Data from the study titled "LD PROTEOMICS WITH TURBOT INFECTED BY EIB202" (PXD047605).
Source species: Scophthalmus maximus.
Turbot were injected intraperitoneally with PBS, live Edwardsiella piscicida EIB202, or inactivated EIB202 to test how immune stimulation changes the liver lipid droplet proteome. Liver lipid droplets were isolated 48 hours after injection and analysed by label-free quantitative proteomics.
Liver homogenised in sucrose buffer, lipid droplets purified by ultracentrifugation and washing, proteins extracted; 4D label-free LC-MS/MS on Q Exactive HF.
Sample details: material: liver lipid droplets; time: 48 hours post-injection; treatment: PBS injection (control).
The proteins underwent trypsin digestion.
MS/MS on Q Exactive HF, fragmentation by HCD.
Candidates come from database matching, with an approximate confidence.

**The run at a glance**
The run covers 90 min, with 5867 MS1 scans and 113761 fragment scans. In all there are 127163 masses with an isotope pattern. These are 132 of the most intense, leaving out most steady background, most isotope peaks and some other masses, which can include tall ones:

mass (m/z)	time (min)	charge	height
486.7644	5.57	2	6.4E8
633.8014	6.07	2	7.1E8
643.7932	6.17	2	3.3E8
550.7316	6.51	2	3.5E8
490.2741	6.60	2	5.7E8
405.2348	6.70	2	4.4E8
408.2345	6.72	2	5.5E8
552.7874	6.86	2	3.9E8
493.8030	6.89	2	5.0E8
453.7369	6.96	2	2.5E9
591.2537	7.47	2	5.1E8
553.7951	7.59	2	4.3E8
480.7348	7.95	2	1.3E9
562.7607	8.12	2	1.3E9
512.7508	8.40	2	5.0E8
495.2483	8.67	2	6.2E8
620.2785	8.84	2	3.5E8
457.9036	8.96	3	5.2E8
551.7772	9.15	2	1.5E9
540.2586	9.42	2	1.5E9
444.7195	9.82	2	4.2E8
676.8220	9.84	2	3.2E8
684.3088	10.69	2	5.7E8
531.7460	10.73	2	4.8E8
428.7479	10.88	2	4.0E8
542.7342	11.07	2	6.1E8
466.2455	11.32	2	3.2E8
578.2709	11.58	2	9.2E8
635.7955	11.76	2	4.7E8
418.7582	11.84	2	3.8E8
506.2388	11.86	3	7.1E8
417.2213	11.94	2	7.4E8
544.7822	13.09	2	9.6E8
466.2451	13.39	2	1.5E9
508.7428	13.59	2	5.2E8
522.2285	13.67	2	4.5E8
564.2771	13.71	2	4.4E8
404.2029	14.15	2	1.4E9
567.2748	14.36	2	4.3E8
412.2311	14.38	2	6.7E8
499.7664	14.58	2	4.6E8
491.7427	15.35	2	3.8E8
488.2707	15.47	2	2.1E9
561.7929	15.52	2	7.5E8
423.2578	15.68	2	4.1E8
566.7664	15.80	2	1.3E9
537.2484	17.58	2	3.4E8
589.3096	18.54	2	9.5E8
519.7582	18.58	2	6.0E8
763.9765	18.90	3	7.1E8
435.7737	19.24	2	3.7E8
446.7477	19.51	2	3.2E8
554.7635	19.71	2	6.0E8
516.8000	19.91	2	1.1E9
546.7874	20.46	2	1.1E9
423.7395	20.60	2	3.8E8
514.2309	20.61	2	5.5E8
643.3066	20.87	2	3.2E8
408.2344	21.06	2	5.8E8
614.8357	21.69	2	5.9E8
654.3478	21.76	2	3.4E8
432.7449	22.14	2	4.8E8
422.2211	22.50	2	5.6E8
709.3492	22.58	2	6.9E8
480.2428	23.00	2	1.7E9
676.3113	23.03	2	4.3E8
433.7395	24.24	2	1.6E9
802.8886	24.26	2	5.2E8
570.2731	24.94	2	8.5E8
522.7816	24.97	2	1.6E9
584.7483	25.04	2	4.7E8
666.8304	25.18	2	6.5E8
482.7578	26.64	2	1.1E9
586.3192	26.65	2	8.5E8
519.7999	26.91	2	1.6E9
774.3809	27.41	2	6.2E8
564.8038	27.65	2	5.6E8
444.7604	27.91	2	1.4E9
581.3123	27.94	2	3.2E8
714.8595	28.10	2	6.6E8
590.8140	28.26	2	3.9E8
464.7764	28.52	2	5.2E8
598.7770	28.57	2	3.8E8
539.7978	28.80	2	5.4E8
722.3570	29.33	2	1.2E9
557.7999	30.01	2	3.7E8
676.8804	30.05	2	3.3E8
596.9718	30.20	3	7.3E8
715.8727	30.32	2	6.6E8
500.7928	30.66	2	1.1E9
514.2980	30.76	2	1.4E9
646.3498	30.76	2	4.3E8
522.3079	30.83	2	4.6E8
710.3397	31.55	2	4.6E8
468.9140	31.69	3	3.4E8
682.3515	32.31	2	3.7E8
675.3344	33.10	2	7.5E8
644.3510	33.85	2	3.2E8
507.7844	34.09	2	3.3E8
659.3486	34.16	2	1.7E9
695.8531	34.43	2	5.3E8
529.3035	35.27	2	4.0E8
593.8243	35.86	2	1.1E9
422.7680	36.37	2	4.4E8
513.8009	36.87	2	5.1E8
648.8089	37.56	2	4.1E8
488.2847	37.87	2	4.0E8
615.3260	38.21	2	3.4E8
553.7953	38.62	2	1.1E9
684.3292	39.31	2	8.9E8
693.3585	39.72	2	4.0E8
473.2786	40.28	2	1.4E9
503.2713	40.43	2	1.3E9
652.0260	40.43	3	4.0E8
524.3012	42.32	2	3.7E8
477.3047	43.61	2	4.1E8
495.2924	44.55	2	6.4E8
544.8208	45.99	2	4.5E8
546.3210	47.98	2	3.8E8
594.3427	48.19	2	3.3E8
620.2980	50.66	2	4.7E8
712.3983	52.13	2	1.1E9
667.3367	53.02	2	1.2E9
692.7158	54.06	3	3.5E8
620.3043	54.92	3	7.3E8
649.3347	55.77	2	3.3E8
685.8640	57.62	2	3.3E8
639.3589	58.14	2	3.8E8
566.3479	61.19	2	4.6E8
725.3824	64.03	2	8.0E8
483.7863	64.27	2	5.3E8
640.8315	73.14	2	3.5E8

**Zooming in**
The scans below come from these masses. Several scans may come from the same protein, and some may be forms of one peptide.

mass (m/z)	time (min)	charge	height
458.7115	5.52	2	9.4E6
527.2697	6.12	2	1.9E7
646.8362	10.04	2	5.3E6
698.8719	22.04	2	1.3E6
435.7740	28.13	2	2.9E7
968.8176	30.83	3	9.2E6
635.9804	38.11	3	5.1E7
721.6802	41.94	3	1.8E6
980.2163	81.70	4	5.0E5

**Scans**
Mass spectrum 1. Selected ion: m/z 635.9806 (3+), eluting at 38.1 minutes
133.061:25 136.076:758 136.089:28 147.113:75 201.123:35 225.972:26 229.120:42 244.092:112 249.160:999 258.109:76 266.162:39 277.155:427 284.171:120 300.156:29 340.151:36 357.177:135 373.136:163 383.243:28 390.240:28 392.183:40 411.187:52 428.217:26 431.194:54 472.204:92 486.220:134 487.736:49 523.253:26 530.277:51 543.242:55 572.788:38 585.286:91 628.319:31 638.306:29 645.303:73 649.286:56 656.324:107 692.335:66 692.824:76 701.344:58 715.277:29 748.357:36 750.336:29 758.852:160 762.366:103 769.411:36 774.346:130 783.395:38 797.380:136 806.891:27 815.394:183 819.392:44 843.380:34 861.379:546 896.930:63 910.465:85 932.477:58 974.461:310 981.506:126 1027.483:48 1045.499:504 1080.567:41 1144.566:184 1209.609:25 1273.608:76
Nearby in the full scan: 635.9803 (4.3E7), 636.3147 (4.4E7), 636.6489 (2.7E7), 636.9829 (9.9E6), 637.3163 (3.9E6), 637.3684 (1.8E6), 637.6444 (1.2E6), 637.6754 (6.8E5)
Labelled peaks: 147.11 -> y_1; 284.17 -> y_2; 383.24 -> y_3; 530.28 -> y_4; 645.30 -> y_5; 774.35 -> y_6; 861.38 -> y_7; 431.19 -> y_7^2; 974.46 -> y_8; 487.74 -> y_8^2; 1045.50 -> y_9; 523.25 -> y_9^2; 1144.57 -> y_10; 572.79 -> y_10^2; 1273.61 -> y_11; 701.34 -> y_12^2; 758.85 -> y_13^2; 815.39 -> y_14^2; 896.93 -> y_15^2; 277.16 -> b_2; 390.24 -> b_3; 762.37 -> b_6; 932.48 -> b_8; 266.16 -> y_2-H2O; 797.38 -> y_7-CH4SO; 910.47 -> y_8-CH4SO; 981.51 -> y_9-CH4SO; 1027.48 -> y_9-H2O; 1080.57 -> y_10-CH4SO; 1209.61 -> y_11-CH4SO; 692.34 -> y_12-H2O^2; 692.82 -> y_12-NH3^2; 750.34 -> y_13-NH3^2; 783.40 -> y_14-CH4SO^2; 249.16 -> a_2; 201.12 -> LS internal; 229.12 -> LD internal; 244.09 -> DQ internal; 258.11 -> QE internal; 300.16 -> EVA internal; 357.18 -> LDQ internal; 373.14 -> DQE internal; 392.18 -> YLD internal; 428.22 -> QEVA internal; 472.20 -> DQEV internal; 486.22 -> LDQE internal; 136.08 -> Imm-Y
Best match: LYLDQEVALSEDM[Oxidation]VHK (very high, 99%)

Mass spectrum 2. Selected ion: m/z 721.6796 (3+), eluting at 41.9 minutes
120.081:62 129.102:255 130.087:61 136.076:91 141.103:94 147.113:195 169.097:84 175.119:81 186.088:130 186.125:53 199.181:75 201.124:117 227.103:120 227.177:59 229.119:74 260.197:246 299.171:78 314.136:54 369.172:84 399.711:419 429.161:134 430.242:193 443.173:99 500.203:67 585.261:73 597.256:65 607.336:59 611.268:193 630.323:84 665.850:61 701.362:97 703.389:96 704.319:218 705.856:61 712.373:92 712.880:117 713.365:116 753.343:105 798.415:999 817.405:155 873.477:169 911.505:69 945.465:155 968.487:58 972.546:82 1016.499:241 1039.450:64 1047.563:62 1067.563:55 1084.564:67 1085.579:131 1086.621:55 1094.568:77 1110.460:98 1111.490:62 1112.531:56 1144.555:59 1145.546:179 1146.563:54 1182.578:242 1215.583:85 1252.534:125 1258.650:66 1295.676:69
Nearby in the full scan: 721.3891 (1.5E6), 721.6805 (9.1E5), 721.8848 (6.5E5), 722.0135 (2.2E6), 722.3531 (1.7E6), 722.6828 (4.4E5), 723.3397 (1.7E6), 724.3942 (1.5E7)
Labelled peaks: 147.11 -> y_1; 430.24 -> y_3; 630.32 -> y_5; 701.36 -> y_6; 798.42 -> y_7; 399.71 -> y_7^2; 911.51 -> y_8; 705.86 -> y_13^2; 369.17 -> b_4; 585.26 -> b_6; 753.34 -> b_8; 1252.53 -> b_13; 129.10 -> y_1-H2O; 130.09 -> y_1-NH3; 314.14 -> PES internal; 429.16 -> PESD internal; 500.20 -> PESDA internal; 597.26 -> PAPESD internal; 611.27 -> PESEPA internal
Best match: AAPESEPAPESDALPAAEPWK (high, 90%)
Probable co-eluting peptide: ANLEAQIAEAEER, charge 2, m/z 722.35; its peaks: 175.12 -> y_1; 186.09 -> b_2; 299.17 -> b_3; 704.32 -> y_6; 817.41 -> y_7; 945.47 -> y_8; 1016.50 -> y_9; 1145.55 -> y_10

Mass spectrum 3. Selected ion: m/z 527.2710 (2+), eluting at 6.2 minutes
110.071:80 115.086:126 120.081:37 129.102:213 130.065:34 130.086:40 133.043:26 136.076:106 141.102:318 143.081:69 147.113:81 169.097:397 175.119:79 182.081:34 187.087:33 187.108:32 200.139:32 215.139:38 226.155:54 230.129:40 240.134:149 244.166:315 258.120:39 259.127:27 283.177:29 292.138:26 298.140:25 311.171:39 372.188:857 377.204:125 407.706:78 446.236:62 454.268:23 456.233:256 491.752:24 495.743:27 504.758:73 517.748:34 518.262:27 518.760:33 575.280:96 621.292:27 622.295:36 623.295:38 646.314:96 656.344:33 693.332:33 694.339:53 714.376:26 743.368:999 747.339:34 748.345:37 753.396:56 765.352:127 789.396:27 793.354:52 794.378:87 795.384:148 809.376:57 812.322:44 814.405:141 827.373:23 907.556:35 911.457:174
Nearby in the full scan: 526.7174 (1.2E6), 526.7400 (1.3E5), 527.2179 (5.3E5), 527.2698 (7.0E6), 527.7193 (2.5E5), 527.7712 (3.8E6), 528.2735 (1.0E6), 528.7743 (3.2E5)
Labelled peaks: 175.12 -> y_1; 446.24 -> y_4; 575.28 -> y_5; 646.31 -> y_6; 743.37 -> y_7; 372.19 -> y_7^2; 814.41 -> y_8; 407.71 -> y_8^2; 911.46 -> y_9; 456.23 -> y_9^2; 491.75 -> y_10^2; 143.08 -> b_2; 240.13 -> b_3; 311.17 -> b_4; 115.09 -> a_2; 283.18 -> a_4; 518.26 -> prec-H2O^2; 518.76 -> prec-NH3^2; 141.10 -> AP-CO internal; 169.10 -> AP internal; 298.14 -> PAE internal
Best match: AAPAPAEAAER (very high, 99%)

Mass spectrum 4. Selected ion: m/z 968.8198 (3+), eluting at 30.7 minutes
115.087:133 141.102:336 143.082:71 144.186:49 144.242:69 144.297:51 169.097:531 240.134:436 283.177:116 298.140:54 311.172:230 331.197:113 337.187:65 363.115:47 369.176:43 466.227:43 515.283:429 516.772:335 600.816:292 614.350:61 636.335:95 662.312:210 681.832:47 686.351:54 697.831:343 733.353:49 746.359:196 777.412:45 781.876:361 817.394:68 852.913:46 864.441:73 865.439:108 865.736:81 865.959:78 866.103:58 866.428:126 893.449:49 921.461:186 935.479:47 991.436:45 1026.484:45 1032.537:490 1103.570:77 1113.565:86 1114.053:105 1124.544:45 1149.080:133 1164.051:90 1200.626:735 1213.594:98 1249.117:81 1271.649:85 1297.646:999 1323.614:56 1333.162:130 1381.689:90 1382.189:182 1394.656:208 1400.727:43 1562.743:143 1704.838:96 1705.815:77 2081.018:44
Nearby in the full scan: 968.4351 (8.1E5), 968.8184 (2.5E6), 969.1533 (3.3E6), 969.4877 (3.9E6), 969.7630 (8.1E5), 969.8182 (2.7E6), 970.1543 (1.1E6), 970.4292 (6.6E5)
Against scan 3, the neutral mass is about 1850.91 Da heavier. The peaks in common include that scan's b_2, b_3 and b_4. Moved by the same mass, divided by the ion's charge: that scan's y_7^2 to 1297.65 (y_26^2 here), y_8^2 to 1333.16 (y_27^2 here), y_9^2 to 1381.69 (y_28^2 here).
Labelled peaks: 331.20 -> y_3; 515.28 -> y_5; 614.35 -> y_6; 777.41 -> y_7; 864.44 -> y_8; 935.48 -> y_9; 1032.54 -> y_10; 516.77 -> y_10^2; 1103.57 -> y_11; 1200.63 -> y_12; 600.82 -> y_12^2; 636.34 -> y_13^2; 1113.57 -> y_22^2; 1149.08 -> y_23^2; 1213.59 -> y_24^2; 1249.12 -> y_25^2; 1297.65 -> y_26^2; 1333.16 -> y_27^2; 1381.69 -> y_28^2; 921.46 -> y_28^3; 143.08 -> b_2; 240.13 -> b_3; 311.17 -> b_4; 817.39 -> b_17^2; 852.91 -> b_18^2; 115.09 -> a_2; 283.18 -> a_4; 141.10 -> AP-CO internal; 169.10 -> AP internal; 298.14 -> PAE internal; 337.19 -> APAP internal; 369.18 -> APAE internal; 466.23 -> PAPAE internal; 1382.19 -> y_28^2 iso1
Best match: AAPAPAEAAERPAATEEAPAPASYVPSPSK (very high, 99%)

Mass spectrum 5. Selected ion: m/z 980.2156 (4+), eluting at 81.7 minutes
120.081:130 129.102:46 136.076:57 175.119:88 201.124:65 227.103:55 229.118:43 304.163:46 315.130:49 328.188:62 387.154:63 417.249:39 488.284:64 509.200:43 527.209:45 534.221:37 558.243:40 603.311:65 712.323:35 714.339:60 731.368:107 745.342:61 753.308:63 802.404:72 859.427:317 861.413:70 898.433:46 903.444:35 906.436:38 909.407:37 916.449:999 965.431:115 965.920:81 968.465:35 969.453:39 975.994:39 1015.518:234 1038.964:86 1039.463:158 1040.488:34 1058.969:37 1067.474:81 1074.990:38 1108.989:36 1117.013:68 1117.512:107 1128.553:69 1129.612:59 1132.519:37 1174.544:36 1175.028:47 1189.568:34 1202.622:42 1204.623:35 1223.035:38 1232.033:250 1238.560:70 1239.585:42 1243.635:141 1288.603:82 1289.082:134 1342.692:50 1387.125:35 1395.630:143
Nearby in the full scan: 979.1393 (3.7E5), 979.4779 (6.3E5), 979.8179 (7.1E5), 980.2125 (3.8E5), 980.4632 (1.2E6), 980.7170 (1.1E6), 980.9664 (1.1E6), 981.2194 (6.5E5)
Labelled peaks: 175.12 -> y_1; 304.16 -> y_2; 417.25 -> y_3; 488.28 -> y_4; 603.31 -> y_5; 731.37 -> y_6; 802.40 -> y_7; 859.43 -> y_8; 916.45 -> y_9; 1015.52 -> y_10; 1243.64 -> y_12; 1342.69 -> y_13; 315.13 -> b_3; 527.21 -> b_5; 753.31 -> b_7; 965.43 -> b_17^2; 1038.96 -> b_18^2; 1067.47 -> b_19^2; 1117.01 -> b_20^2; 1232.03 -> b_22^2; 1395.63 -> b_25^2; 714.34 -> y_6-NH3; 898.43 -> y_9-H2O; 509.20 -> b_5-H2O; 1058.97 -> b_19-NH3^2; 1223.04 -> b_22-H2O^2; 1387.13 -> b_25-NH3^2; 201.12 -> DL-CO internal; 227.10 -> PE internal; 229.12 -> DL internal; 328.19 -> DIV internal; 387.15 -> GVDD internal; 120.08 -> Imm-F; 1039.46 -> b_18^2 iso1; 1117.51 -> b_20^2 iso1
Best match: QADPDPEPEPDRPEQDLFGVDDIVDLVGGAQDALER (very high, 99%)

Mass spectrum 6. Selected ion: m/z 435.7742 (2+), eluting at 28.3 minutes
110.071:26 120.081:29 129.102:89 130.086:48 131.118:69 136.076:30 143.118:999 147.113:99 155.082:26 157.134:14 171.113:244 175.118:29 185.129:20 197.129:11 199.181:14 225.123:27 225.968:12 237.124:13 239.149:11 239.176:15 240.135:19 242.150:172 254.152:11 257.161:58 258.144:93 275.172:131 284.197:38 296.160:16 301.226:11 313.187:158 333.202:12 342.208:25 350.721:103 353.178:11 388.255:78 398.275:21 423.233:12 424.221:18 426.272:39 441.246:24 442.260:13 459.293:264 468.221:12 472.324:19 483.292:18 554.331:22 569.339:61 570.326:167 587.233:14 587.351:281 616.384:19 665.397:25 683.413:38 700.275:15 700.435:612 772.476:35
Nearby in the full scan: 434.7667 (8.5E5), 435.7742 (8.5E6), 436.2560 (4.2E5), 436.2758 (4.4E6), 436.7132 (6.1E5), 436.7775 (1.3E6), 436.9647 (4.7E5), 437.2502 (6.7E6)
Labelled peaks: 147.11 -> y_1; 275.17 -> y_2; 388.26 -> y_3; 459.29 -> y_4; 587.35 -> y_5; 700.44 -> y_6; 350.72 -> y_6^2; 171.11 -> b_2; 284.20 -> b_3; 483.29 -> b_5; 129.10 -> y_1-H2O; 130.09 -> y_1-NH3; 257.16 -> y_2-H2O; 258.14 -> y_2-NH3; 570.33 -> y_5-NH3; 683.41 -> y_6-NH3; 342.21 -> y_6-NH3^2; 143.12 -> a_2; 157.13 -> AI-CO internal; 185.13 -> AI internal; 242.15 -> LQ internal; 313.19 -> LQA internal; 426.27 -> ILQA internal; 441.25 -> QAIQ internal
Best match: GILQAIQK (very high, 99%)

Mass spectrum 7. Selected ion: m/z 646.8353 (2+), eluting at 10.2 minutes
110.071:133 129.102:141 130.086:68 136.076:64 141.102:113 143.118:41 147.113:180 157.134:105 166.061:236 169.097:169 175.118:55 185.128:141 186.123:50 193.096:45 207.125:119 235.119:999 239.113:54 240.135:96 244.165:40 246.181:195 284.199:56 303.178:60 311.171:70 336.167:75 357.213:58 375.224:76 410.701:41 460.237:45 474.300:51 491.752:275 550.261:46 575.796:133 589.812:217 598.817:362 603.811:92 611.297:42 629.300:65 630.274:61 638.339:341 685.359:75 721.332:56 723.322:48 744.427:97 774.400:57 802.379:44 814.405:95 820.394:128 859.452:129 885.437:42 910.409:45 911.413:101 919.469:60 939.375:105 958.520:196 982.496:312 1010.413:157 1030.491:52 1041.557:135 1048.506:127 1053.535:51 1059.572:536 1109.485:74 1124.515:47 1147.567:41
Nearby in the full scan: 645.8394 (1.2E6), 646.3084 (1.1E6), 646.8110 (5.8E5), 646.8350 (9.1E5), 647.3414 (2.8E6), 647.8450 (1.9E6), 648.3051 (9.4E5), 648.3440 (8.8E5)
Against scan 3, the neutral mass is about 239.13 Da heavier. Recurring here: that scan's b_3 and b_4. Moved by the same mass, divided by the ion's charge: scan 3's y_4 to 685.36 (y_7 here), y_5 to 814.41 (y_8 here), y_6 to 885.44 (y_9 here), y_7 to 982.50 (y_10 here), y_7^2 to 491.75 (y_10^2 here).
Labelled peaks: 685.36 -> y_7; 814.41 -> y_8; 885.44 -> y_9; 982.50 -> y_10; 491.75 -> y_10^2; 1053.54 -> y_11; 575.80 -> y_12^2; 240.14 -> b_3; 311.17 -> b_4
Best match: AAPAPAEAAERPAA (high, 90%)

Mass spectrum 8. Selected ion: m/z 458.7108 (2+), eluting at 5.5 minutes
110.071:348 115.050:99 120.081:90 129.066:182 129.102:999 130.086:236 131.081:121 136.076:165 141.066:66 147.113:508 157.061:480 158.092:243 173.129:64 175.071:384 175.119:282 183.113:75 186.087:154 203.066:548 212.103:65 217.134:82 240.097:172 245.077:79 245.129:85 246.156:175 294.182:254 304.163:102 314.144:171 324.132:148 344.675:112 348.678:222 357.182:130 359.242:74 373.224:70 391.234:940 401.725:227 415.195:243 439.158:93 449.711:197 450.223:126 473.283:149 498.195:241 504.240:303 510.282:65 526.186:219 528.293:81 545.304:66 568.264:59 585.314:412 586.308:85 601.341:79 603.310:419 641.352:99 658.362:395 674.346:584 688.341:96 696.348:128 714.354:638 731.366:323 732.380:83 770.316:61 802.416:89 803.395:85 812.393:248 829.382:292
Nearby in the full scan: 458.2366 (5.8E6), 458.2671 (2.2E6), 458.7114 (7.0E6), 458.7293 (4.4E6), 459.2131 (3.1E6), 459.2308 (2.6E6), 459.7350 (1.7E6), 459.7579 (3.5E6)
Labelled peaks: 147.11 -> y_1; 294.18 -> y_2; 391.23 -> y_3; 528.29 -> y_4; 585.31 -> y_5; 714.35 -> y_6; 829.38 -> y_7; 415.20 -> y_7^2; 203.07 -> b_2; 526.19 -> b_5; 770.32 -> b_7; 129.10 -> y_1-H2O; 130.09 -> y_1-NH3; 373.22 -> y_3-H2O; 510.28 -> y_4-H2O; 696.35 -> y_6-H2O; 348.68 -> y_6-H2O^2; 175.07 -> a_2; 498.20 -> a_5; 449.71 -> prec-H2O^2; 217.13 -> PF-CO internal; 245.08 -> DE internal; 245.13 -> PF internal; 324.13 -> EGH internal; 439.16 -> DEGH internal; 110.07 -> Imm-H; 120.08 -> Imm-F
Best match: SDEGHPFK (very high, 99%)
Probable co-eluting peptide: NAQVAEER, charge 2, m/z 458.73; its peaks: 175.12 -> y_1; 186.09 -> b_2; 304.16 -> y_2; 314.14 -> b_3; 504.24 -> y_4; 603.31 -> y_5; 731.37 -> y_6

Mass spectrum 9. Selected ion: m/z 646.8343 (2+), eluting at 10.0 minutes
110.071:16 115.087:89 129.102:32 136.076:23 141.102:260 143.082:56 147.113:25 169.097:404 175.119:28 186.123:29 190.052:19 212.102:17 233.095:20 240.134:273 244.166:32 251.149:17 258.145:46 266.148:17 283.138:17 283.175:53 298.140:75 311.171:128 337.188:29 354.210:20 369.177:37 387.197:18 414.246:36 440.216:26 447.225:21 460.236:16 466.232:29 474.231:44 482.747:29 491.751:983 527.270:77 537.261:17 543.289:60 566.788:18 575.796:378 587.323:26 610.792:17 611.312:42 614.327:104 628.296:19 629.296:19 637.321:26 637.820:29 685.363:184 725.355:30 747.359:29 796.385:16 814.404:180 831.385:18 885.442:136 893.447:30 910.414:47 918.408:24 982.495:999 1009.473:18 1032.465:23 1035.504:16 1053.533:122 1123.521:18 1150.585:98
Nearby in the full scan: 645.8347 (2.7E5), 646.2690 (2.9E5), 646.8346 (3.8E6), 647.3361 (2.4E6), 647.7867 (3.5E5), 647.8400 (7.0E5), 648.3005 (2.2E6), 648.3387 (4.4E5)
Same precursor as scan 7 and at about the same time. The peaks in common include that scan's b_4, y_7, y_8, y_9, y_10, y_10^2, y_11 and y_12^2.
Labelled peaks: 258.15 -> y_3; 414.25 -> y_4; 543.29 -> y_5; 614.33 -> y_6; 685.36 -> y_7; 814.40 -> y_8; 885.44 -> y_9; 982.50 -> y_10; 491.75 -> y_10^2; 1053.53 -> y_11; 527.27 -> y_11^2; 1150.59 -> y_12; 575.80 -> y_12^2; 611.31 -> y_13^2; 143.08 -> b_2; 240.13 -> b_3; 311.17 -> b_4; 566.79 -> b_12^2; 482.75 -> y_10-H2O^2; 115.09 -> a_2; 283.18 -> a_4; 141.10 -> AP-CO internal; 169.10 -> AP internal; 266.15 -> PAP internal; 298.14 -> PAE internal; 337.19 -> APAP internal; 369.18 -> APAE internal; 440.22 -> PAEAA internal; 466.23 -> PAPAE internal
Best match: AAPAPAEAAERPAA (very high, 99%)

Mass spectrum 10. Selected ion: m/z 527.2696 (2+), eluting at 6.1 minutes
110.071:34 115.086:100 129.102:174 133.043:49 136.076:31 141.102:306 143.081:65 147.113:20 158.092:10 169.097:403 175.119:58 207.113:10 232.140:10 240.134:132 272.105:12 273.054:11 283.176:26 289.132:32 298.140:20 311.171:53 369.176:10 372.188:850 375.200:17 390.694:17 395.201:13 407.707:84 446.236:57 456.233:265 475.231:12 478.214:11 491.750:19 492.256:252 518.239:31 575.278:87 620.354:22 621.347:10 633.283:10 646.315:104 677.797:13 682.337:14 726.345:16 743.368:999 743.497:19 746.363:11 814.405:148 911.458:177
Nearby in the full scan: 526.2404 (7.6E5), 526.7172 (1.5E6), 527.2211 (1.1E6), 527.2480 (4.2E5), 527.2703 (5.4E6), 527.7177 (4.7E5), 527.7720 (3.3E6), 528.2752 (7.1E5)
Same precursor as scan 3 and at about the same time. Recurring here: scan 3's y_6, y_7, y_7^2, y_8, y_8^2, y_9, y_9^2 and y_10^2.
Labelled peaks: 175.12 -> y_1; 375.20 -> y_3; 446.24 -> y_4; 575.28 -> y_5; 646.32 -> y_6; 743.37 -> y_7; 372.19 -> y_7^2; 814.41 -> y_8; 407.71 -> y_8^2; 911.46 -> y_9; 456.23 -> y_9^2; 491.75 -> y_10^2; 143.08 -> b_2; 240.13 -> b_3; 311.17 -> b_4; 158.09 -> y_1-NH3; 726.35 -> y_7-NH3; 115.09 -> a_2; 283.18 -> a_4; 141.10 -> AP-CO internal; 169.10 -> AP internal; 298.14 -> PAE internal; 369.18 -> APAE internal
Best match: AAPAPAEAAER (very high, 99%)

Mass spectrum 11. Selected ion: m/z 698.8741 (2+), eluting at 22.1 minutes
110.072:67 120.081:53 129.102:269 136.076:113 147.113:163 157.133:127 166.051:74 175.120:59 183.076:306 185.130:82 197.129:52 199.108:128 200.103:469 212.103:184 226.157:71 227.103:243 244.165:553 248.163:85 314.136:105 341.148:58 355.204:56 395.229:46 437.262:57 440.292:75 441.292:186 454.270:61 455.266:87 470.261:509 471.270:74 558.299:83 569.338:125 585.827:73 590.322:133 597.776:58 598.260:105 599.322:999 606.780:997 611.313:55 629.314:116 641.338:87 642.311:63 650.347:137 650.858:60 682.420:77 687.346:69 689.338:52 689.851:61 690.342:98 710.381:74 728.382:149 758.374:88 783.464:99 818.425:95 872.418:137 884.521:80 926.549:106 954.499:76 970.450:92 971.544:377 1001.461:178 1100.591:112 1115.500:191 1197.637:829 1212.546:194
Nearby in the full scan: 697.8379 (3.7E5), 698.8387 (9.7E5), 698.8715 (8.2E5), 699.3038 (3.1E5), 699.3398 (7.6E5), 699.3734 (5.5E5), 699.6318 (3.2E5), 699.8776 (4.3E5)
Labelled peaks: 147.11 -> y_1; 244.17 -> y_2; 470.26 -> y_4; 569.34 -> y_5; 682.42 -> y_6; 783.46 -> y_7; 884.52 -> y_8; 971.54 -> y_9; 1100.59 -> y_10; 1197.64 -> y_11; 599.32 -> y_11^2; 200.10 -> b_2; 129.10 -> y_1-H2O; 226.16 -> y_2-H2O; 355.20 -> y_3-H2O; 590.32 -> y_11-H2O^2; 183.08 -> b_2-NH3; 197.13 -> VP internal; 199.11 -> PE-CO internal; 227.10 -> PE internal; 314.14 -> PES internal; 629.31 -> PESTTL internal
Best match: AQPESTTLVPEPK (high, 90%)

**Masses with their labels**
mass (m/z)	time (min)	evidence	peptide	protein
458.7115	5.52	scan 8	SDEGHPFK	Reticulon (A0A2U9CEZ8)
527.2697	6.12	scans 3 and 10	AAPAPAEAAER	Reticulon (A0A2U9CEZ8)
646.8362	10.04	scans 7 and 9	AAPAPAEAAERPAA	Reticulon (A0A2U9CEZ8)
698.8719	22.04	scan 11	AQPESTTLVPEPK	Reticulon (A0A2U9CEZ8)
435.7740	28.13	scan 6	GILQAIQK	Reticulon (A0A2U9CEZ8)
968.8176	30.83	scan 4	AAPAPAEAAERPAATEEAPAPASYVPSPSK	Reticulon (A0A2U9CEZ8)
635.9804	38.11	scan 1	LYLDQEVALSEDM[Oxidation]VHK	Reticulon (A0A2U9CEZ8)
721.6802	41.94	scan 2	AAPESEPAPESDALPAAEPWK	Reticulon (A0A2U9CEZ8)
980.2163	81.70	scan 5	QADPDPEPEPDRPEQDLFGVDDIVDLVGGAQDALER	Reticulon (A0A2U9CEZ8)

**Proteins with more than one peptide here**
- Scans 1, 2, 3, 4, 5, 6, 7, 8, 9, 10 and 11: 9 peptides of Reticulon (SMAX5B_017757, A0A2U9CEZ8). These scans cover residues 5-40, 110-173 and 239-270 of its 372 residues.